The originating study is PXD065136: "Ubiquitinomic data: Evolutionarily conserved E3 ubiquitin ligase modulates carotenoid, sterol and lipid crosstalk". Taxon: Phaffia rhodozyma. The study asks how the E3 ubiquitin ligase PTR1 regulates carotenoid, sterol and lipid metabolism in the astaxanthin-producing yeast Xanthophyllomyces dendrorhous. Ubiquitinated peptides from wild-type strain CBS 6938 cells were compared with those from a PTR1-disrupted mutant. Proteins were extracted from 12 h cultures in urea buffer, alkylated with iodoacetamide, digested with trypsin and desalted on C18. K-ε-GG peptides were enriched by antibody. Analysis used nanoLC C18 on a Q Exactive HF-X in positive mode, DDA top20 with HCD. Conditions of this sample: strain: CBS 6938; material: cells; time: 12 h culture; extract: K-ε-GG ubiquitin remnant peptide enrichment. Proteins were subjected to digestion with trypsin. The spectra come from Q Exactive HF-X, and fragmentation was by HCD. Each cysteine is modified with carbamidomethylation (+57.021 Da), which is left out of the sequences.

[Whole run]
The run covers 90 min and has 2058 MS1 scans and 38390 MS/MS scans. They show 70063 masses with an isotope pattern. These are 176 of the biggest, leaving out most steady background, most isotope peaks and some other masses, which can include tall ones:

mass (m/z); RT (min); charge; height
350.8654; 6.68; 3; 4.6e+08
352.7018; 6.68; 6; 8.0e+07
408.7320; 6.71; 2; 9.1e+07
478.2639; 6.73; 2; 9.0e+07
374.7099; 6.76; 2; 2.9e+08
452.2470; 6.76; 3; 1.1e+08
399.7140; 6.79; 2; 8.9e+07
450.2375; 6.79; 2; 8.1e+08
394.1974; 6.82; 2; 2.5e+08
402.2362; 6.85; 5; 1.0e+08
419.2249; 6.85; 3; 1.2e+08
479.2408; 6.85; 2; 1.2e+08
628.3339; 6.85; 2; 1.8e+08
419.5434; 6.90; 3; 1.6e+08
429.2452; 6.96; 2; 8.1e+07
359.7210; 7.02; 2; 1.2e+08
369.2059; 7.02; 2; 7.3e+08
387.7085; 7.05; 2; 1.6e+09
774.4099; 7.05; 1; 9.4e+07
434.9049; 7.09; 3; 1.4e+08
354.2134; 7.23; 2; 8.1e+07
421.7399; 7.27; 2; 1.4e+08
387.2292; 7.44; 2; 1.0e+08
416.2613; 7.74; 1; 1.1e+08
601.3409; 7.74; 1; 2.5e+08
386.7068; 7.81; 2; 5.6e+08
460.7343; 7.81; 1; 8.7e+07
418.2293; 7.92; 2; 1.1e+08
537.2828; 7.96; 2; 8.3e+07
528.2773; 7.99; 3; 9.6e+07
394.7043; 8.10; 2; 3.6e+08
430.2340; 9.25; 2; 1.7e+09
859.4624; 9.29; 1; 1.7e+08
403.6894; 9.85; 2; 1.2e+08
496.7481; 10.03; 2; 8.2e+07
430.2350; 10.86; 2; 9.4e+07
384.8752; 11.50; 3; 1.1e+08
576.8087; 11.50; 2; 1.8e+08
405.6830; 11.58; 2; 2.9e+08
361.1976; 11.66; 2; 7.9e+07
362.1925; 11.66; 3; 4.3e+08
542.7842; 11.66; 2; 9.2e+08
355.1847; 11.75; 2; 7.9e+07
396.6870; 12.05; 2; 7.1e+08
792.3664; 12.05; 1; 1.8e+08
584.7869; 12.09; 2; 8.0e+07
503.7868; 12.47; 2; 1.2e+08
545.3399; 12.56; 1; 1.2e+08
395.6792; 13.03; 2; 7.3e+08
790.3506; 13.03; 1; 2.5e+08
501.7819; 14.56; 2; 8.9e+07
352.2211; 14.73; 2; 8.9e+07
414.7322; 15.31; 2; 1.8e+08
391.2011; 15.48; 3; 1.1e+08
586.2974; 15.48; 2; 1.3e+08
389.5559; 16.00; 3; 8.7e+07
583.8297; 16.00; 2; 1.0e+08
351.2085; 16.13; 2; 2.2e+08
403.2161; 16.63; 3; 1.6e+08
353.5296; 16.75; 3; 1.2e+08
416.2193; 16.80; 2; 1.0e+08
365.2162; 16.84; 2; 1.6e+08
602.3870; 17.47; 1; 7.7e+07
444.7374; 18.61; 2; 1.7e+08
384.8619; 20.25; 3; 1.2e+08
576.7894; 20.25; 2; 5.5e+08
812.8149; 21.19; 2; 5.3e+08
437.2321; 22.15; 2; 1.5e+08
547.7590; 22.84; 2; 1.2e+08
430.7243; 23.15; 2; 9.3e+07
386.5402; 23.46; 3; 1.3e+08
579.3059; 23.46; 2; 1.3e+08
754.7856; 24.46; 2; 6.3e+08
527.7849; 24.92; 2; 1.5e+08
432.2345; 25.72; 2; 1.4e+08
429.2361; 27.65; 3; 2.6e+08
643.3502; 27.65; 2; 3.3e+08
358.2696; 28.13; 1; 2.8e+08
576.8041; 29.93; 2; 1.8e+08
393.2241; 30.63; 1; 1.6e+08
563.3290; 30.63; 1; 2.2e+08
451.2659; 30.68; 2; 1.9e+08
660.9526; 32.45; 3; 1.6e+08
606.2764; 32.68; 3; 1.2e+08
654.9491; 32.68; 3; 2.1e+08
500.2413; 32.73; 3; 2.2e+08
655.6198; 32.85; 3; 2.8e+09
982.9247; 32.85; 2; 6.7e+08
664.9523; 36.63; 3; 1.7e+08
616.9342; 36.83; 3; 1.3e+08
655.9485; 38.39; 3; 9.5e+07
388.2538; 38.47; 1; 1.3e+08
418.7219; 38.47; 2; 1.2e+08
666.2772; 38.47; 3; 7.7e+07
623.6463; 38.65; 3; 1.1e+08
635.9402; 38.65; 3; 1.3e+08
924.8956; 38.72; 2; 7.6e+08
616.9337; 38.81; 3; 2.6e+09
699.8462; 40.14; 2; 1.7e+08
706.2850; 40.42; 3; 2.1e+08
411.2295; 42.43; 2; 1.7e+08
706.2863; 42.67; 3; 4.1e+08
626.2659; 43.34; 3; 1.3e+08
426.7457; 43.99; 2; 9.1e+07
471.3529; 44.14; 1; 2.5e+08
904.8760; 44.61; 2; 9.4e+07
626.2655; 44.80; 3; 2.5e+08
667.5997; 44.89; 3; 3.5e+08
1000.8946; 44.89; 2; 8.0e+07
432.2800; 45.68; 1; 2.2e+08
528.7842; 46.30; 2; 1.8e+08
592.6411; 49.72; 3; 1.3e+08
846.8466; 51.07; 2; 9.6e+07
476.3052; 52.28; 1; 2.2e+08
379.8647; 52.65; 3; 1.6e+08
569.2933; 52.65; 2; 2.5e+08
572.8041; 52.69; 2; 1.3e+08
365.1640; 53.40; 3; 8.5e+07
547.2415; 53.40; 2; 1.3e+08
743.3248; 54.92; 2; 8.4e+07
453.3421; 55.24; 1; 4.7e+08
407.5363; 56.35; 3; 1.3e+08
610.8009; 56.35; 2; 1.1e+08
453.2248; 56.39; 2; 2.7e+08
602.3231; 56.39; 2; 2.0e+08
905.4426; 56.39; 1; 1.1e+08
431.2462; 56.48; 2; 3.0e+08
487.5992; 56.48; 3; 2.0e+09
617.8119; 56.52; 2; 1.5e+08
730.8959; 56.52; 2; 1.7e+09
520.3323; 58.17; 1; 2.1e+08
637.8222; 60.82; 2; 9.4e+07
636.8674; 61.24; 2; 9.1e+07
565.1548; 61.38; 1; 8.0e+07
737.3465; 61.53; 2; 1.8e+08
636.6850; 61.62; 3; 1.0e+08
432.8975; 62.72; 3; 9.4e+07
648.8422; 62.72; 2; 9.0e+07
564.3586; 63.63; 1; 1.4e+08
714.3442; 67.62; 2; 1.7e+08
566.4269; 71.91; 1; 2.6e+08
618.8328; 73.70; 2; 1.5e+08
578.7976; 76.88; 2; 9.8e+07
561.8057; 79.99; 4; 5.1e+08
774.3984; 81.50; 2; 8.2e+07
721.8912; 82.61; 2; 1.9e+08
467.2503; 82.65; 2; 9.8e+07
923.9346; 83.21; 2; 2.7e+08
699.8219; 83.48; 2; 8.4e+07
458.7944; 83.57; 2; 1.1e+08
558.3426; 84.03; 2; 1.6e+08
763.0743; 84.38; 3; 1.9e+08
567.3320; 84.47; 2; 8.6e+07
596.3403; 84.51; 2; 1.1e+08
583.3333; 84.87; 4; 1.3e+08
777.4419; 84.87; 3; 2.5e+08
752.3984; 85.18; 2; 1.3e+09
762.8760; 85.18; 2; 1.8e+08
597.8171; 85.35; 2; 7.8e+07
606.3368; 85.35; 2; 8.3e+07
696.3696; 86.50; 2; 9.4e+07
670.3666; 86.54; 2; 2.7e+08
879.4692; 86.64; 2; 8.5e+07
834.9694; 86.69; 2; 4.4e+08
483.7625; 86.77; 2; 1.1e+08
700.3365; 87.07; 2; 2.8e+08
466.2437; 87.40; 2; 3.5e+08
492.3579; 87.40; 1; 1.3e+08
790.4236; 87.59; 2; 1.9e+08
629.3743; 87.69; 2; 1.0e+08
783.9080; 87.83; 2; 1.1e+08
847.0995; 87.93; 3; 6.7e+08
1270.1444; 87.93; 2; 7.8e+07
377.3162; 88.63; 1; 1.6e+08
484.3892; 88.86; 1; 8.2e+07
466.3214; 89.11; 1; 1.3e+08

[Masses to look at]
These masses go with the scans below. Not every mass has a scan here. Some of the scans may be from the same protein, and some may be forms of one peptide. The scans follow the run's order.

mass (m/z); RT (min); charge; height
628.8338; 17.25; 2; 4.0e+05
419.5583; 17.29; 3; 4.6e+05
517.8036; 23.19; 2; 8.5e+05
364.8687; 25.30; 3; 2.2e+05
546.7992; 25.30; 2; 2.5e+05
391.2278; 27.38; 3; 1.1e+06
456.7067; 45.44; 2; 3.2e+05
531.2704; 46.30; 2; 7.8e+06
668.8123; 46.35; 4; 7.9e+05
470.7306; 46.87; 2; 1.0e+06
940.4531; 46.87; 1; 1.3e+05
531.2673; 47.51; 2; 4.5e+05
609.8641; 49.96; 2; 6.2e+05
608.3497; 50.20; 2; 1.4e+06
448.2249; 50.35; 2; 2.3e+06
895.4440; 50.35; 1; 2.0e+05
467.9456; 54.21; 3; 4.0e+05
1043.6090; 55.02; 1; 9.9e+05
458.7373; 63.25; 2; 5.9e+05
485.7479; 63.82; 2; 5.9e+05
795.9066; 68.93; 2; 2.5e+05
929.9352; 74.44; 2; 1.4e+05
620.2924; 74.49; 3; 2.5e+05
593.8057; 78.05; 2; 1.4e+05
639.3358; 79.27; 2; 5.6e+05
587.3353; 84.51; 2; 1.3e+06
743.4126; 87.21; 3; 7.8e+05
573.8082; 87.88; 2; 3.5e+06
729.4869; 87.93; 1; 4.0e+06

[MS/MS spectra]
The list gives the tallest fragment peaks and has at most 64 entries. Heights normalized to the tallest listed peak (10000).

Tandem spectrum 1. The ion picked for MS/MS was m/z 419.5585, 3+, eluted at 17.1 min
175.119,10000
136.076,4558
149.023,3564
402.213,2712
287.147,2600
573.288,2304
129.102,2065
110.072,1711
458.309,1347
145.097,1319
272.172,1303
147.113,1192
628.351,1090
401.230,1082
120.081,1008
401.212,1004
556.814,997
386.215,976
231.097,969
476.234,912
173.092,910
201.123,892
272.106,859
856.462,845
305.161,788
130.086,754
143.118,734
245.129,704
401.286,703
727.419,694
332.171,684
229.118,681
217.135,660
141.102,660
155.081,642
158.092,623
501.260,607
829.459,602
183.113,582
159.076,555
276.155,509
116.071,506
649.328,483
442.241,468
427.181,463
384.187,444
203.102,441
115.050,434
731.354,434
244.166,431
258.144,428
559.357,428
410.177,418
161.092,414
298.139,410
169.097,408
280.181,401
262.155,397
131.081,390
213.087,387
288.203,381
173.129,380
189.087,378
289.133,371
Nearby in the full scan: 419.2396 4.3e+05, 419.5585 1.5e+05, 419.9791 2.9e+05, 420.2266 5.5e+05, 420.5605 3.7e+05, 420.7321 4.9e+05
Peak annotations:
175.119	y1 +R
272.172	y2 +P
386.215	y3 +N
628.351	y4 +K(gg)
727.419	y5 +V
856.462	y6 +E
173.092	b2 +AT
158.092	y1-NH3
155.081	b2-H2O
145.097	a2
Plausible peptides: {"ATEVEVK(gg)NPR": 0.99}

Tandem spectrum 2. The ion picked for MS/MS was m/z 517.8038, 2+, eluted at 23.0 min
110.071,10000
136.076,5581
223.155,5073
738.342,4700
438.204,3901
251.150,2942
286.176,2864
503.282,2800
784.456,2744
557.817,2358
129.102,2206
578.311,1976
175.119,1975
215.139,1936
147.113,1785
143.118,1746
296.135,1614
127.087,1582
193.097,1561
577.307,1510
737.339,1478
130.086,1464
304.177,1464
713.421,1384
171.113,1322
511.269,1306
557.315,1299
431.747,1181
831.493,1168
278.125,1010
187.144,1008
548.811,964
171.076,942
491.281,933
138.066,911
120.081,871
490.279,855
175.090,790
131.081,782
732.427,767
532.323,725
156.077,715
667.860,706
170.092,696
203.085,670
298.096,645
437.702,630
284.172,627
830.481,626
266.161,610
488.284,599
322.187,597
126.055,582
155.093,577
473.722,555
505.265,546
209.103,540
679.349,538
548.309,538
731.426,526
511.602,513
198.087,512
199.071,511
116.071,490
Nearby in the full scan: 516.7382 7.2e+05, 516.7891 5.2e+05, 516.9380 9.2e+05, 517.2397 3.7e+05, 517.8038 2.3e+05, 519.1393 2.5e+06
Peak annotations:
147.113	y1 +K
503.282	y5
713.421	y7 +PL
784.456	y8 +A
251.150	b2 +HI
322.187	b3 +A
532.323	b5 +PL
129.102	y1-H2O
130.086	y1-NH3
304.177	b3-H2O
223.155	a2
110.071	imm H
Plausible peptides: {"HIAPLPSTAK": 0.65}

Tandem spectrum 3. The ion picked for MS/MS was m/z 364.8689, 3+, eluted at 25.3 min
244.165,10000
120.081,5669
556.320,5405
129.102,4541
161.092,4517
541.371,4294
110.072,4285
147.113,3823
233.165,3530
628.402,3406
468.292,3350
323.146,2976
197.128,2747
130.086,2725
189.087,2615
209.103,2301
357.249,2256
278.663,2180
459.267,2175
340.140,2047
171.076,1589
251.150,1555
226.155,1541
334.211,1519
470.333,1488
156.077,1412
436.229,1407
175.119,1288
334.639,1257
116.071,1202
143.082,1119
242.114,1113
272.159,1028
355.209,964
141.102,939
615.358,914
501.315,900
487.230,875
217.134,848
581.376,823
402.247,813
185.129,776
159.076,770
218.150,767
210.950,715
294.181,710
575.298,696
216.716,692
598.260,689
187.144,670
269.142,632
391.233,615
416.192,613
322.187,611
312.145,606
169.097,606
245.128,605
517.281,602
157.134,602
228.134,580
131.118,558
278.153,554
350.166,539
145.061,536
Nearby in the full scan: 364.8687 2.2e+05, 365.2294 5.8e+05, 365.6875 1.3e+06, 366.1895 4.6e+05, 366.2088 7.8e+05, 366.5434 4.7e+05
Peak annotations:
175.119	y1 +R
402.247	y3 +NL
459.267	y4 +G
556.320	y5 +P
278.663	y5++
209.103	b2 +AH
323.146	b3 +N
436.229	b4 +L
269.142	b5++ +T
110.072	imm H
Plausible peptides: {"AHNLTPGNLR": 0.99}
Likely co-fragmented peptide: TSAILPK (2+, m/z 365.23): y1 147.113, b2 189.087, y2 244.165, y3 357.249, y4 470.333, y5 541.371, y6 628.402

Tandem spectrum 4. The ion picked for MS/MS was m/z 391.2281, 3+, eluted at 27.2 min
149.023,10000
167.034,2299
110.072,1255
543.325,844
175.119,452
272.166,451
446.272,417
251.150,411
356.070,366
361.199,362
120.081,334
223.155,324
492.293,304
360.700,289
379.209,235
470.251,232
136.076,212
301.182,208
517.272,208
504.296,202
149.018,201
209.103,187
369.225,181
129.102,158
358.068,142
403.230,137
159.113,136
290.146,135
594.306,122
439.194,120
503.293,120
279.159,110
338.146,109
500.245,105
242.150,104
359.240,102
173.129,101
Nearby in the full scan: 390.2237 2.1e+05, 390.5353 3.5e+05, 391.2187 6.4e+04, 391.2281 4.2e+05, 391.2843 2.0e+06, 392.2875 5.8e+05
Peak annotations:
175.119	y1 +R
359.240	y3 +AI
446.272	y4 +S
543.325	y5 +P
272.166	y5++
251.150	b2 +HL
379.209	b3 +Q
492.293	b4 +I
361.199	b3-H2O
223.155	a2
110.072	imm H
Plausible peptides: {"HLQIHPSAIR": 0.99}

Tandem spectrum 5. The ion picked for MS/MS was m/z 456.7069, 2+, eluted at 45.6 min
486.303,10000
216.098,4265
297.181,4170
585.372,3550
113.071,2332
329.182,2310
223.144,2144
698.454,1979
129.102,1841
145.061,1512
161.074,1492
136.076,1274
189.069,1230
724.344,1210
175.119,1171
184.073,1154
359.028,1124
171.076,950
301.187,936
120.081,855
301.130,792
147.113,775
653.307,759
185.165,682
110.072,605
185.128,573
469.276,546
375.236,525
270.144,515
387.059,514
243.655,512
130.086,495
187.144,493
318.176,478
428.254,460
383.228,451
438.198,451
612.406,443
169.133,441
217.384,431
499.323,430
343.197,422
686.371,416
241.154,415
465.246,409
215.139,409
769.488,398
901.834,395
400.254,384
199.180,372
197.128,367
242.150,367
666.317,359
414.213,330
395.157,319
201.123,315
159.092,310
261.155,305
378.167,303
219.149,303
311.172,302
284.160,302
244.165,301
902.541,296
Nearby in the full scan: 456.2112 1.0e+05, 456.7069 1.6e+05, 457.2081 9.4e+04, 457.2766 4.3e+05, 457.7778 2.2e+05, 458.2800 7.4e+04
Peak annotations:
147.113	y1 +K
261.155	y2 +N
318.176	y3 +G
465.246	y4 +F
653.307	y6 +GM
724.344	y7 +A
189.069	b2 +GM
129.102	y1-H2O
130.086	y1-NH3
161.074	a2
120.081	imm F
Plausible peptides: {"GMAGMFGNK": 0.90}

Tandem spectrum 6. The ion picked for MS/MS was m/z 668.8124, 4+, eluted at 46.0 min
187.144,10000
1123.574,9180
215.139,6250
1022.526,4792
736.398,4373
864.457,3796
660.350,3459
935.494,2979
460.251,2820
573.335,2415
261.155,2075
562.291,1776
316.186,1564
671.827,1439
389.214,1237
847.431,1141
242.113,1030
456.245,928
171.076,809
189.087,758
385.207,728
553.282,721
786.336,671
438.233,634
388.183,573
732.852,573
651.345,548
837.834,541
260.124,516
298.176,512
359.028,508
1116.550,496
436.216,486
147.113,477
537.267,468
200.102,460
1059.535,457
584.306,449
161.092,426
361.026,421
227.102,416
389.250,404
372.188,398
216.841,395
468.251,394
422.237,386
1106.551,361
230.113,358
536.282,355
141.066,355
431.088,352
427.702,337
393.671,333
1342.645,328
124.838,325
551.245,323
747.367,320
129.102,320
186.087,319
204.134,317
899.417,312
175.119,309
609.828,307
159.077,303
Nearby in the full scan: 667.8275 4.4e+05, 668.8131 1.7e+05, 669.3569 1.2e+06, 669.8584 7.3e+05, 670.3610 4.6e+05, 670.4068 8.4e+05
Peak annotations:
147.113	y1 +K
389.250	y2 +K(gg)
1059.535	y8
1116.550	y9 +G
1342.645	y11 +PE
671.827	y11++
786.336	b6
393.671	b6++
899.417	b7 +L
129.102	y1-H2O
Plausible peptides: {"VFHQCNLAGTSDPEGPSEEDIK(gg)K": 0.65, "VFHQCNLAGTSDPEGPSEEDIKK(gg)": 0.25}
Likely co-fragmented peptide: TLTSAQYLAQGGK (2+, m/z 669.36): y2 204.134, b2 215.139, y3 261.155, b3 316.186, y4 389.214, y5 460.251, y6 573.335, y7 736.398, y8 864.457, y9 935.494, y10 1022.526, y11 1123.574

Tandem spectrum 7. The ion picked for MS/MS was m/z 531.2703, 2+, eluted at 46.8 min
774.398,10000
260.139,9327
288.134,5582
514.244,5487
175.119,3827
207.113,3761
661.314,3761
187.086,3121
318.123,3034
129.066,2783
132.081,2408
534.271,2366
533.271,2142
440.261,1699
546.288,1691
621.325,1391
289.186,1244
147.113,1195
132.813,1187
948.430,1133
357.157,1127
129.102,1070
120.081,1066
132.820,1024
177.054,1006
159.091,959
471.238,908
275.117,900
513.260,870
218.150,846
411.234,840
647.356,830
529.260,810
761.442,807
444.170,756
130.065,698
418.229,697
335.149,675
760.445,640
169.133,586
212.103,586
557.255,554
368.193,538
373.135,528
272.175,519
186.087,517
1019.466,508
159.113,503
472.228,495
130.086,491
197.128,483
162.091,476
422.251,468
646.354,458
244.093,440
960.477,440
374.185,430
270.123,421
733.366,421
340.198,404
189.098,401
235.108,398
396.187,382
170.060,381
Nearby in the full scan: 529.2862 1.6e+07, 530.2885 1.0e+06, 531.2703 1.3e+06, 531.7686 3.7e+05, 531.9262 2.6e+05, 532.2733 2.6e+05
Peak annotations:
147.113	y1 +K
218.150	y2 +A
289.186	y3 +A
418.229	y4 +E
546.288	y5 +Q
661.314	y6 +D
774.398	y7 +L
960.477	y8 +W
288.134	b2 +TW
129.102	y1-H2O
130.086	y1-NH3
529.260	y5-NH3
472.228	y8-NH3++
270.123	b2-H2O
260.139	a2
373.135	DQE internal
444.170	DQEA internal
159.091	imm W
Plausible peptides: {"TWLDQEAAK": 0.90}

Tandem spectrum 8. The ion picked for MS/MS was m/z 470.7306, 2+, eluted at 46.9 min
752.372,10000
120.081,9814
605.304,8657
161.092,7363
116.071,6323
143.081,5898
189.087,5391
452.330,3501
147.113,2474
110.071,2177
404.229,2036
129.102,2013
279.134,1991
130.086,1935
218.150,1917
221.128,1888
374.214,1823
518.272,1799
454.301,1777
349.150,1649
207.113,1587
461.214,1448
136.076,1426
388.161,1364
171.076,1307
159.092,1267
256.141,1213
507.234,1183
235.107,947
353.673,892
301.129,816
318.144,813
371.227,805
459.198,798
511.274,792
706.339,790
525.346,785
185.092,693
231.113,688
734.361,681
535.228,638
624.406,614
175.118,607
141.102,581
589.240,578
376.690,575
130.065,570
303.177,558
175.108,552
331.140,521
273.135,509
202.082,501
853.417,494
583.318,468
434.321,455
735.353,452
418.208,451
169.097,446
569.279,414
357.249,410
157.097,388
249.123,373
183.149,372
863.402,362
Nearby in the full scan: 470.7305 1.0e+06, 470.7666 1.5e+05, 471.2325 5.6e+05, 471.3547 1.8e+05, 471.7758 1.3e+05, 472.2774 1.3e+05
Peak annotations:
147.113	y1 +K
218.150	y2 +A
404.229	y3 +W
518.272	y4 +N
605.304	y5 +S
752.372	y6 +F
376.690	y6++
853.417	y7 +T
189.087	b2 +ST
129.102	y1-H2O
130.086	y1-NH3
734.361	y6-H2O
418.208	y7-H2O++
171.076	b2-H2O
318.144	b3-H2O
161.092	a2
202.082	SN internal
207.113	FS-CO internal
221.128	TF-CO internal
231.113	TF-H2O internal
235.107	FS internal
249.123	TF internal
273.135	NW-CO internal
301.129	NW internal
331.140	FSN-H2O internal
349.150	FSN internal
388.161	SNW internal
459.198	SNWA internal
535.228	FSNW internal
120.081	imm F
159.092	imm W
Plausible peptides: {"STFSNWAK": 0.99}

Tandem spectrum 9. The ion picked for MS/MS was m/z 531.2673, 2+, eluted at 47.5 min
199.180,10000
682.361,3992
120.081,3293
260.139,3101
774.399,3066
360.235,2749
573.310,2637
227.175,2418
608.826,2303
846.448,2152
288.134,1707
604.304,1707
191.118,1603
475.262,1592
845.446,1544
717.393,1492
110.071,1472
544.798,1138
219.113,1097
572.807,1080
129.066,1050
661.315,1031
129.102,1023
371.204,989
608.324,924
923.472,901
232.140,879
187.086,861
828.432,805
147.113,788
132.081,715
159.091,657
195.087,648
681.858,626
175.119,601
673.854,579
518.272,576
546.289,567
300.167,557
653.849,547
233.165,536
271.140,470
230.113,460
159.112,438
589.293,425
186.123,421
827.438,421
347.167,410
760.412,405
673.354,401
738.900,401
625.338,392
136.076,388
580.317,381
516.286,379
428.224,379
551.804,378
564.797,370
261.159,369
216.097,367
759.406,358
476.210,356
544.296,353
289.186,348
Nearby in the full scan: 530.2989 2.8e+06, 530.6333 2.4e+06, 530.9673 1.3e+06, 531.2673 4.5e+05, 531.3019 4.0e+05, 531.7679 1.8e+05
Same precursor as scan 7. Shared peaks include that scan's b2, y1, y3, y5, y6 and y7.
Peak annotations:
147.113	y1 +K
289.186	y3 +AA
546.289	y5 +QE
661.315	y6 +D
774.399	y7 +L
288.134	b2 +TW
129.102	y1-H2O
260.139	a2
159.091	imm W
Plausible peptides: {"TWLDQEAAK": 0.99}

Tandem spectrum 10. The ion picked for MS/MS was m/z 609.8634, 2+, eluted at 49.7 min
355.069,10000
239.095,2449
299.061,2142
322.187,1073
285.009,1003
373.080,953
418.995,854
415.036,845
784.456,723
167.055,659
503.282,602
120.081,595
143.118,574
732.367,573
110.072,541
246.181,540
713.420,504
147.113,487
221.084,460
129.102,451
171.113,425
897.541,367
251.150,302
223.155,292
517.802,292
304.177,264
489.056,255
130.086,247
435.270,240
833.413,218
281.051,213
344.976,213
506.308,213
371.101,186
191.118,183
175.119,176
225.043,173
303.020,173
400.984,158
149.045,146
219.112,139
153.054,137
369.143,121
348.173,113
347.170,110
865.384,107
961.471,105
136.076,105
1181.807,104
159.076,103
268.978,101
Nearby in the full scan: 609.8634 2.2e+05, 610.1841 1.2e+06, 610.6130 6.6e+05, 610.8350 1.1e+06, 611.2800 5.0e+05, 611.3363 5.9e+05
Peak annotations:
147.113	y1 +K
503.282	y5
713.420	y7 +PL
784.456	y8 +A
897.541	y9 +I
517.802	y10++ +H
322.187	b3 +ALH
435.270	b4 +I
506.308	b5 +A
129.102	y1-H2O
130.086	y1-NH3
304.177	b3-H2O
110.072	imm H
Plausible peptides: {"ALHIAPLPSTAK": 0.99}

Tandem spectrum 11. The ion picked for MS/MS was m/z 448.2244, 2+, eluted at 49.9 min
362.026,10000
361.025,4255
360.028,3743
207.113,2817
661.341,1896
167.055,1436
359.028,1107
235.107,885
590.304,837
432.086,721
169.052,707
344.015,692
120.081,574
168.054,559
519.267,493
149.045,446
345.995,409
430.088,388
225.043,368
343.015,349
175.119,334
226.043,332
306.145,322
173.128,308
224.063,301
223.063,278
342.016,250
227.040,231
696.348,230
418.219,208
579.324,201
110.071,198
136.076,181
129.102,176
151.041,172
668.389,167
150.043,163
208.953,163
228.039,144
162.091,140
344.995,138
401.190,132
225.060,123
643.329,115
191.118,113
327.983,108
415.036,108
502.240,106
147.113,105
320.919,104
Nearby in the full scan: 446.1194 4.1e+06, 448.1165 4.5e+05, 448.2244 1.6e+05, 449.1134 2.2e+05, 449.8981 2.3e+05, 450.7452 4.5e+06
Peak annotations:
175.119	y1 +R
418.219	y3 +GW
519.267	y4 +T
590.304	y5 +A
661.341	y6 +A
235.107	b2 +SF
306.145	b3 +A
401.190	y3-NH3
502.240	y4-NH3
643.329	y6-H2O
207.113	a2
120.081	imm F
Plausible peptides: {"SFAATGWR": 0.99}

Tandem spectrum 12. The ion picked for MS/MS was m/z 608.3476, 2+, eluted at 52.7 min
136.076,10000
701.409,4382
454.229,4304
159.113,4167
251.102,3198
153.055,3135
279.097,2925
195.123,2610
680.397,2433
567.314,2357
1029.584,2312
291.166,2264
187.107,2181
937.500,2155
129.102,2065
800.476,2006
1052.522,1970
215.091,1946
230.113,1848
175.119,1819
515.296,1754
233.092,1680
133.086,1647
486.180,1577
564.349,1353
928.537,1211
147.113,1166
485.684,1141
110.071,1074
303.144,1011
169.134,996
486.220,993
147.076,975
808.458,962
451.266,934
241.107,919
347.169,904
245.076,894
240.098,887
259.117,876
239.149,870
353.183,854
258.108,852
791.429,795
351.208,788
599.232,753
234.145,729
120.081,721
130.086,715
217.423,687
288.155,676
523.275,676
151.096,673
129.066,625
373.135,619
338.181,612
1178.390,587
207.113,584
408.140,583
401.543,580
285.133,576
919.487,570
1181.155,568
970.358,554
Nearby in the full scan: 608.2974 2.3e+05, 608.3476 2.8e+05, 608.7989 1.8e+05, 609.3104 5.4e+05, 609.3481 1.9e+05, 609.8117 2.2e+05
Peak annotations:
175.119	y1 +R
338.181	y2 +Y
451.266	y3 +L
564.349	y4 +L
701.409	y5 +H
351.208	y5++
800.476	y6 +V
928.537	y7 +Q
1029.584	y8 +T
515.296	y8++
187.107	b2 +SV
288.155	b3 +T
159.113	a2
110.071	imm H
136.076	imm Y
Plausible peptides: {"SVTQVHLLYR": 0.99}

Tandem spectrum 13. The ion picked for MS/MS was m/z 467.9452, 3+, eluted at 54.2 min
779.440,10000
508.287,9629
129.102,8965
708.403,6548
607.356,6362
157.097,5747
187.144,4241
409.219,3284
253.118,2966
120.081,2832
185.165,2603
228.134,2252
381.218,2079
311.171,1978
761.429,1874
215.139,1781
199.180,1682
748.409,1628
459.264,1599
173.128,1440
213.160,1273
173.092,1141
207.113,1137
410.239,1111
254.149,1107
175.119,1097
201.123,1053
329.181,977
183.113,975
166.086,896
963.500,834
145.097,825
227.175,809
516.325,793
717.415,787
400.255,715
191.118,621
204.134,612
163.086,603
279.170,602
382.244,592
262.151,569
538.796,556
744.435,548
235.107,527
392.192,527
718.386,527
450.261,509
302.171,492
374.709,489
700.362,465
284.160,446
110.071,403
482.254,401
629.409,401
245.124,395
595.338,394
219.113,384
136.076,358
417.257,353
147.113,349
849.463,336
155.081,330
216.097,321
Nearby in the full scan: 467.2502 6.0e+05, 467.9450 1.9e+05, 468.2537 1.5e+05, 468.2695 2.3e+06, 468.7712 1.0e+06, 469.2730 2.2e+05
Peak annotations:
147.113	y1 +K
204.134	y2 +G
400.255	y4 +PV
748.409	y7 +PHN
374.709	y7++
849.463	y8 +T
963.500	y9 +N
482.254	y9++
538.796	y10++ +I
595.338	y11++ +I
213.160	b2 +VL
129.102	y1-H2O
382.244	y4-H2O
185.165	a2
110.071	imm H
Plausible peptides: {"VLIINTPHNPVGK": 0.90}
Likely co-fragmented peptide: GVATVVFSR (2+, m/z 468.27): b2 157.097, y1 175.119, b3 228.134, y2 262.151, b4 329.181, y3 409.219, y4 508.287, y5 607.356, y6 708.403, y7 779.440

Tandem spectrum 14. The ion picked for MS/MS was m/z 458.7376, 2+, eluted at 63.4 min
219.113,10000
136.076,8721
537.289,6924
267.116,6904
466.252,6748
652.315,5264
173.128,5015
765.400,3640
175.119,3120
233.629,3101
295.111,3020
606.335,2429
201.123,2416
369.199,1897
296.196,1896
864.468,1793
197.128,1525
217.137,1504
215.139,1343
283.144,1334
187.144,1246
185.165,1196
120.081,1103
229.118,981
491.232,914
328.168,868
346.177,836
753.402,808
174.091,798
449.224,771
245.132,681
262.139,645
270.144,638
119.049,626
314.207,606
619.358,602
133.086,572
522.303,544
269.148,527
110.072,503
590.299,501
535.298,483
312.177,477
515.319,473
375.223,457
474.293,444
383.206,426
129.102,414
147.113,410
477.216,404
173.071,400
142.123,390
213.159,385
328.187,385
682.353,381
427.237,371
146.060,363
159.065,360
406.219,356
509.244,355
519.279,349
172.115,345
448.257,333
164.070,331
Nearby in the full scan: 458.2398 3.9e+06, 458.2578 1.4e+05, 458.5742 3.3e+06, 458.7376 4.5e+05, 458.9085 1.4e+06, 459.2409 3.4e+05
Peak annotations:
175.119	y1 +R
535.298	y4 +NFV
606.335	y5 +A
753.402	y6 +F
283.144	a2
120.081	imm F
136.076	imm Y
Plausible peptides: {"YFANFVR": 0.98}

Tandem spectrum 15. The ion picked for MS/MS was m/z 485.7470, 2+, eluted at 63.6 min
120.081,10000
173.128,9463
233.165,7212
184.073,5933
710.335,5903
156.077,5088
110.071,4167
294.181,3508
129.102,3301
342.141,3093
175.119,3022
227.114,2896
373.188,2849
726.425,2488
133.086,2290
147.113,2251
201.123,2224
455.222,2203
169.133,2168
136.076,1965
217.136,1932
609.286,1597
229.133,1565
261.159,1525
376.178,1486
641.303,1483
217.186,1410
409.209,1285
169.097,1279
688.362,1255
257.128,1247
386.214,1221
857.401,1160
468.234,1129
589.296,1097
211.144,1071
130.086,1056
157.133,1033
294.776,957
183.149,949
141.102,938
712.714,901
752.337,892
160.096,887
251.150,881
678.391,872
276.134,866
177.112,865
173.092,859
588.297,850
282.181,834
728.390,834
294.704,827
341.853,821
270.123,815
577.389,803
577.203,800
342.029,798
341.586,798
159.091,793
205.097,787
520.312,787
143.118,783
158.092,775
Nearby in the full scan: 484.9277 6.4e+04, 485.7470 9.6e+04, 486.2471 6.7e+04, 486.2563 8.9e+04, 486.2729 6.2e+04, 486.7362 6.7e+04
Peak annotations:
147.113	y1 +K
294.181	y2 +F
409.209	y3 +D
609.286	y5 +AE
710.335	y6 +T
857.401	y7 +F
261.159	b2 +LF
129.102	y1-H2O
130.086	y1-NH3
233.165	a2
120.081	imm F
Plausible peptides: {"LFTAEDFK": 0.99}

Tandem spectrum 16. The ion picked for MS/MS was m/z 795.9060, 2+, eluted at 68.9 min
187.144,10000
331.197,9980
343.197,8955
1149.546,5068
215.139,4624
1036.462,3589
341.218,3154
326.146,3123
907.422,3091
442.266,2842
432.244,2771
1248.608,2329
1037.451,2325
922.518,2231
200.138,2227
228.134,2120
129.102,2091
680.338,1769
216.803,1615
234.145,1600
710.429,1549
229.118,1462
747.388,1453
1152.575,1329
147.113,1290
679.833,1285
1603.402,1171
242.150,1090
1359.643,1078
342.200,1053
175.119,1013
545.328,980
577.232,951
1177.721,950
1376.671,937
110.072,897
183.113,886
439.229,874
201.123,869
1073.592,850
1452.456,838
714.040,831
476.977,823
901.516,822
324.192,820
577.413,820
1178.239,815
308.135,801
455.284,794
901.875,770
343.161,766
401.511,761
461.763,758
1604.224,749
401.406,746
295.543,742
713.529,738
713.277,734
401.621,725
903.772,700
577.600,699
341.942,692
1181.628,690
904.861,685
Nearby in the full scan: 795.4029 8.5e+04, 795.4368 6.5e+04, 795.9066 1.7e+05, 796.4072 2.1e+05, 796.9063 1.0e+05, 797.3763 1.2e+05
Peak annotations:
147.113	y1 +K
234.145	y2 +S
331.197	y3 +P
432.244	y4 +T
545.328	y5 +L
747.388	y7 +SD
907.422	y8 +C
1036.462	y9 +E
1149.546	y10 +L
1248.608	y11 +V
1376.671	y12 +Q
215.139	b2 +TI
343.197	b3 +Q
442.266	b4 +V
129.102	y1-H2O
1359.643	y12-NH3
679.833	y12-H2O++
187.144	a2
200.138	QV-CO internal
201.123	DL-CO internal
228.134	QV internal
229.118	DL internal
242.150	IQ internal
324.192	VLE-H2O internal
341.218	IQV internal
342.200	VLE internal
680.338	y12-H2O++ isotope
Plausible peptides: {"TIQVLECSDLTPSK": 0.99}

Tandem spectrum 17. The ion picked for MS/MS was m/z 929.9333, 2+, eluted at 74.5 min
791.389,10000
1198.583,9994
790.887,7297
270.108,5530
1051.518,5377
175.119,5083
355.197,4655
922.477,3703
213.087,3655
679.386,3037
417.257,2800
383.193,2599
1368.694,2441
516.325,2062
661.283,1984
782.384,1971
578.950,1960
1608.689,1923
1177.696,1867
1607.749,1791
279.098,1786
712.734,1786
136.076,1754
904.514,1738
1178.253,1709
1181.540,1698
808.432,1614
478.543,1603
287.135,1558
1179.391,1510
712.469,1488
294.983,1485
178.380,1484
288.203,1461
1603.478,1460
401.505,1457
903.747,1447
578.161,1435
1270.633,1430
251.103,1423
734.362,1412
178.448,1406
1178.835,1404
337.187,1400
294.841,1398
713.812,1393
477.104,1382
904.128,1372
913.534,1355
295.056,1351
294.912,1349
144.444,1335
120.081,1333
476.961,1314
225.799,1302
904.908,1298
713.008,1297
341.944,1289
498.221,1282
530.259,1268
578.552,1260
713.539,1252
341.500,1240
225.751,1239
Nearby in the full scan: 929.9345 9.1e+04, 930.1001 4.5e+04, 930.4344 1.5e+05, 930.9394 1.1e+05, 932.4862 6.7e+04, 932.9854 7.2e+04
Peak annotations:
175.119	y1 +R
417.257	y2 +K(gg)
516.325	y3 +V
679.386	y4 +Y
808.432	y5 +E
922.477	y6 +N
1051.518	y7 +E
1198.583	y8 +F
1368.694	y10 +GL
790.887	y12++ +PD
279.098	b2 +YD
661.283	b6
251.103	a2
270.108	PDG internal
383.193	PDGL internal
530.259	PDGLF internal
120.081	imm F
136.076	imm Y
791.389	y12++ isotope
Plausible peptides: {"YDPDGLFENEYVK(gg)R": 0.99}

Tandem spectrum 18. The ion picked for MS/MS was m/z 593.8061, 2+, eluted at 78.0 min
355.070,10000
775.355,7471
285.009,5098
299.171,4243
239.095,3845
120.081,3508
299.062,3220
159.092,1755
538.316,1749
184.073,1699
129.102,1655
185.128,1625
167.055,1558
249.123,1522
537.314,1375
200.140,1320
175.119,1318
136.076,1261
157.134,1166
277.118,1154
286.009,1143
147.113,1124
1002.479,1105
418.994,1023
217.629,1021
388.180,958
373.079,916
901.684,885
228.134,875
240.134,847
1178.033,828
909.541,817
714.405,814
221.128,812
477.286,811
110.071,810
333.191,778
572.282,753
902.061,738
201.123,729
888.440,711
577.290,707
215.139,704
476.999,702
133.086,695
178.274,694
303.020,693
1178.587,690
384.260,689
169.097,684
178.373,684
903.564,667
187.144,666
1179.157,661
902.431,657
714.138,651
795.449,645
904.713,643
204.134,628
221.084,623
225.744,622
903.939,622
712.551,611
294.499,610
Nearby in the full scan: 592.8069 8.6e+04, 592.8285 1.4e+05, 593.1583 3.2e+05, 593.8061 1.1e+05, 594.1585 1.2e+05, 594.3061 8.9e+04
Peak annotations:
175.119	y1 +R
775.355	y6
388.180	y6++
888.440	y7 +L
1002.479	y8 +N
185.128	b2 +IA
299.171	b3 +N
157.134	a2
159.092	imm W
Plausible peptides: {"IANLPGMWER": 0.90}

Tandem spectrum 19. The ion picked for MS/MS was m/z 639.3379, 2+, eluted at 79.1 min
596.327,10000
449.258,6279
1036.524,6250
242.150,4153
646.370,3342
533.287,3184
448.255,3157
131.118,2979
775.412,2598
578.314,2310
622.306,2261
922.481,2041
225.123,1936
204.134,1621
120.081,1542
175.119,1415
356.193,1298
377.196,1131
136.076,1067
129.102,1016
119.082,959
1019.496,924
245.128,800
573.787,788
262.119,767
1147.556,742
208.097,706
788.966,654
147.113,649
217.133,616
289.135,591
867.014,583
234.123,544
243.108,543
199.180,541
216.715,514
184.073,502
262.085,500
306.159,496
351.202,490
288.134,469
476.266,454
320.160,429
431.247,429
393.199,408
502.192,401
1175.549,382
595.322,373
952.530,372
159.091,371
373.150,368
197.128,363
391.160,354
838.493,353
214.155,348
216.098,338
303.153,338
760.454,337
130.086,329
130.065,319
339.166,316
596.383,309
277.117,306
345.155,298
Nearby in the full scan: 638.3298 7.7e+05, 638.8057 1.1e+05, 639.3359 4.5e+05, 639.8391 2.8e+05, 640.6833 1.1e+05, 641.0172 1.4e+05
Peak annotations:
175.119	y1 +R
306.159	y2 +M
377.196	y3 +A
476.266	y4 +V
533.287	y5 +G
646.370	y6 +L
775.412	y7 +E
922.481	y8 +F
1036.524	y9 +N
242.150	b2 +LQ
356.193	b3 +N
289.135	y2-NH3
1019.496	y9-NH3
1147.556	y10-NH3
573.787	y10-H2O++
225.123	b2-NH3
339.166	b3-NH3
214.155	a2
234.123	NF-CO internal
243.108	QN internal
262.119	NF internal
277.117	FE internal
373.150	NFE-H2O internal
391.160	NFE internal
120.081	imm F
Plausible peptides: {"LQNFELGVAMR": 0.99}

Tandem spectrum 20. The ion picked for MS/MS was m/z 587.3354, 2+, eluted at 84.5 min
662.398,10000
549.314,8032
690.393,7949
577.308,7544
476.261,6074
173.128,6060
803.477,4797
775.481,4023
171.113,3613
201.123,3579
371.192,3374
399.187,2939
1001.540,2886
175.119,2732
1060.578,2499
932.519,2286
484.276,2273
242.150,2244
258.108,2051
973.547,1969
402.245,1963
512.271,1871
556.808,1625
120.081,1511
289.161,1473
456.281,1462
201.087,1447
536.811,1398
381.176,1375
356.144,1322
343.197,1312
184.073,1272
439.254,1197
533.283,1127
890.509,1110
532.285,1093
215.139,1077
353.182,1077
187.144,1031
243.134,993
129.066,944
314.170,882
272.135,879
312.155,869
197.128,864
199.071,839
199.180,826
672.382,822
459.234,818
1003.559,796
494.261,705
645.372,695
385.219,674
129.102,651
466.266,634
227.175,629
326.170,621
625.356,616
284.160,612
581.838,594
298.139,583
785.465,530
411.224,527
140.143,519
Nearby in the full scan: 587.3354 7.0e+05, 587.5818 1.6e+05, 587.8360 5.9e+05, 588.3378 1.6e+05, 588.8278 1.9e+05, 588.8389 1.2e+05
Peak annotations:
175.119	y1 +R
476.261	y4 +PFG
577.308	y5 +T
289.161	y5++
690.393	y6 +L
803.477	y7 +L
402.245	y7++
932.519	y8 +E
1003.559	y9 +A
1060.578	y10 +G
171.113	b2 +LG
242.150	b3 +A
371.192	b4 +E
484.276	b5 +L
459.234	y4-NH3
672.382	y6-H2O
785.465	y7-H2O
353.182	b4-H2O
466.266	b5-H2O
343.197	a4
456.281	a5
129.066	GA internal
187.144	LT-CO internal
197.128	LT-H2O internal
199.180	LL-CO internal
201.087	AE internal
215.139	LT internal
227.175	LL internal
243.134	EL internal
258.108	GAE internal
314.170	AEL internal
120.081	imm F
Plausible peptides: {"LGAELLTPFGR": 0.99}

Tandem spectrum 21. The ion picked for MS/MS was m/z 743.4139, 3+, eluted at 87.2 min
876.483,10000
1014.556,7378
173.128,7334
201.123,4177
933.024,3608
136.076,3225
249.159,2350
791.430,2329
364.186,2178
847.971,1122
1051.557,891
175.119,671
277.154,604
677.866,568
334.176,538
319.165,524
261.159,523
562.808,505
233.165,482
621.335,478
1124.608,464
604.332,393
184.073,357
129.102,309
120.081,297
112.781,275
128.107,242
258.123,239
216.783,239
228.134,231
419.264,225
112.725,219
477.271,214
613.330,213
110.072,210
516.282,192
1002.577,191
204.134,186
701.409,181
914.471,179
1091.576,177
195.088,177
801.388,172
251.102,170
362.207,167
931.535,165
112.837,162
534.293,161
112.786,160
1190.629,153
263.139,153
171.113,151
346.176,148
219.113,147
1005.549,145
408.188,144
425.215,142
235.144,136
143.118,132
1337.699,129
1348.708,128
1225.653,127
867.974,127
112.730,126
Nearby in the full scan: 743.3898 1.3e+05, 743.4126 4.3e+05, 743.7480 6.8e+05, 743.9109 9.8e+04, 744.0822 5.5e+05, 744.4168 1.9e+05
Peak annotations:
175.119	y1 +R
425.215	y3 +SY
621.335	y5 +PV
1051.557	y9
604.332	y10++ +R
677.866	y11++ +F
847.971	y14++ +IVQ
876.483	y15++ +G
933.024	y16++ +I
1014.556	y17++ +Y
201.123	b2 +TV
364.186	b3 +Y
477.271	b4 +I
534.293	b5 +G
408.188	y3-NH3
1190.629	y10-NH3
1337.699	y11-NH3
867.974	y15-NH3++
1005.549	y17-H2O++
346.176	b3-H2O
516.282	b5-H2O
173.128	a2
143.118	IG-CO internal
171.113	IG internal
228.134	VQ internal
235.144	VY-CO internal
249.159	YI-CO internal
251.102	SY internal
263.139	VY internal
277.154	YI internal
334.176	YIG internal
120.081	imm F
136.076	imm Y
Plausible peptides: {"TVYIGIVQFRPYGLPVSYR": 0.99}

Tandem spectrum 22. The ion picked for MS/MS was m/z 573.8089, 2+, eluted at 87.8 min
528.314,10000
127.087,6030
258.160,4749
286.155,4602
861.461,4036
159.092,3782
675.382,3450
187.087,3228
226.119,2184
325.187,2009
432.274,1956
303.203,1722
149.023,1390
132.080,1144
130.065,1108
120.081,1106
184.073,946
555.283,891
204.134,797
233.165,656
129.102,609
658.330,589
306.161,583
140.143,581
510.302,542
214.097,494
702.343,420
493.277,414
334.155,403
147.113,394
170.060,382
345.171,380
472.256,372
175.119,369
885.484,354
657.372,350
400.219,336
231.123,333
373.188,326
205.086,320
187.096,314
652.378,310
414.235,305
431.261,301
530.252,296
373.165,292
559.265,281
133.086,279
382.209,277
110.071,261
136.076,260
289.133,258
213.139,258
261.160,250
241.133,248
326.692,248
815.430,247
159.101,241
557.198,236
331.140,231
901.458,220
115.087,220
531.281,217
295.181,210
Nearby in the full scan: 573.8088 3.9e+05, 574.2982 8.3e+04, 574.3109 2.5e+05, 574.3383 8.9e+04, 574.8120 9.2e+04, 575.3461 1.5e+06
Peak annotations:
147.113	y1 +K
204.134	y2 +G
303.203	y3 +V
431.261	y4 +Q
528.314	y5 +P
675.382	y6 +F
861.461	y7 +W
286.155	b2 +VW
129.102	y1-H2O
414.235	y4-NH3
258.160	a2
226.119	PQ internal
306.161	WF-CO internal
325.187	PQV internal
334.155	WF internal
345.171	WW-CO internal
373.165	WW internal
373.188	FPQ internal
382.209	PQVG internal
472.256	FPQV internal
559.265	WFPQ internal
120.081	imm F
159.092	imm W
Plausible peptides: {"VWWFPQVGK": 0.99}

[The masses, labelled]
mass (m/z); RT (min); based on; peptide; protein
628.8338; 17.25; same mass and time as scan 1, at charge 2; ATEVEVK(gg)NPR; 1-aminocyclopropane-1-carboxylate synthase, and related proteins (A0A0F7SGE6)
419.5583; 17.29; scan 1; ATEVEVK(gg)NPR; 1-aminocyclopropane-1-carboxylate synthase, and related proteins (A0A0F7SGE6)
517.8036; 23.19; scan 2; HIAPLPSTAK (uncertain); Clavaminate synthase-like protein (A0A0F7SP63), if the peptide is right
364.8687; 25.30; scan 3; AHNLTPGNLR; D-arabinono-1,4-lactone oxidase (A0A0F7SXS5)
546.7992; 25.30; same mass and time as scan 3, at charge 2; AHNLTPGNLR; D-arabinono-1,4-lactone oxidase (A0A0F7SXS5)
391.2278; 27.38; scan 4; HLQIHPSAIR; Clavaminate synthase-like protein (A0A0F7SP63)
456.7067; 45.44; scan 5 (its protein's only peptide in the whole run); GMAGMFGNK; Inositol polyphosphate 5-phosphatase and related proteins (A0A0F7SHT0) (rests on one peptide)
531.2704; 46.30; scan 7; TWLDQEAAK; D-arabinono-1,4-lactone oxidase (A0A0F7SXS5)
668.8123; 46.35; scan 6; VFHQCNLAGTSDPEGPSEEDIK(gg)K (site uncertain); Clavaminate synthase-like protein (A0A0F7SP63)
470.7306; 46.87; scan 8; STFSNWAK; D-arabinono-1,4-lactone oxidase (A0A0F7SXS5)
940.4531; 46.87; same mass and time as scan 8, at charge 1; STFSNWAK; D-arabinono-1,4-lactone oxidase (A0A0F7SXS5)
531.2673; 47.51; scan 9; TWLDQEAAK; D-arabinono-1,4-lactone oxidase (A0A0F7SXS5)
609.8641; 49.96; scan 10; ALHIAPLPSTAK; Clavaminate synthase-like protein (A0A0F7SP63)
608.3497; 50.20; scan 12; SVTQVHLLYR; Acid phosphatase (A0A0F7SV22)
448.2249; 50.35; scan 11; SFAATGWR; 1-aminocyclopropane-1-carboxylate synthase, and related proteins (A0A0F7SGE6)
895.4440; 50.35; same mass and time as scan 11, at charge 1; SFAATGWR; 1-aminocyclopropane-1-carboxylate synthase, and related proteins (A0A0F7SGE6)
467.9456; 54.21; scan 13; VLIINTPHNPVGK; 1-aminocyclopropane-1-carboxylate synthase, and related proteins (A0A0F7SGE6)
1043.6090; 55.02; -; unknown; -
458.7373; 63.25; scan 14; YFANFVR; D-arabinono-1,4-lactone oxidase (A0A0F7SXS5)
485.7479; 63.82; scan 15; LFTAEDFK; Acid phosphatase (A0A0F7SV22)
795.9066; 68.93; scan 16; TIQVLECSDLTPSK; Acid phosphatase (A0A0F7SV22)
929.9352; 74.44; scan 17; YDPDGLFENEYVK(gg)R; D-arabinono-1,4-lactone oxidase (A0A0F7SXS5)
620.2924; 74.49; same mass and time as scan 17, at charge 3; YDPDGLFENEYVK(gg)R; D-arabinono-1,4-lactone oxidase (A0A0F7SXS5)
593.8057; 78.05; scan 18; IANLPGMWER; 1-aminocyclopropane-1-carboxylate synthase, and related proteins (A0A0F7SGE6)
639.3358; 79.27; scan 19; LQNFELGVAMR; Acid phosphatase (A0A0F7SV22)
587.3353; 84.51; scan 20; LGAELLTPFGR; Acid phosphatase (A0A0F7SV22)
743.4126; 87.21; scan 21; TVYIGIVQFRPYGLPVSYR; D-arabinono-1,4-lactone oxidase (A0A0F7SXS5)
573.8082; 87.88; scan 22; VWWFPQVGK; D-arabinono-1,4-lactone oxidase (A0A0F7SXS5)
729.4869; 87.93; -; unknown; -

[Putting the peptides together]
- Scans 1, 11, 13 and 18: 4 peptides of 1-aminocyclopropane-1-carboxylate synthase, and related proteins (A0A0F7SGE6, Phaffia rhodozyma). These scans cover residues 7-16, 199-211, 251-260 and 270-277 of its 443 residues.
- Scans 3, 7, 8, 9, 14, 17, 21 and 22: 7 peptides of D-arabinono-1,4-lactone oxidase (A0A0F7SXS5, Phaffia rhodozyma). These scans cover residues 30-37, 242-250, 352-360, 390-408, 410-416, 430-439 and 455-468 of its 488 residues.
- Scans 4, 6 and 10: 3 peptides of Clavaminate synthase-like protein (A0A0F7SP63, Phaffia rhodozyma). These scans cover residues 284-305 and 374-396 of its 398 residues. Scan 2 may belong here too.
- Scans 12, 15, 16, 19 and 20: 5 peptides of Acid phosphatase (A0A0F7SV22, Phaffia rhodozyma). These scans cover residues 143-152, 196-217, 353-360 and 479-492 of its 561 residues.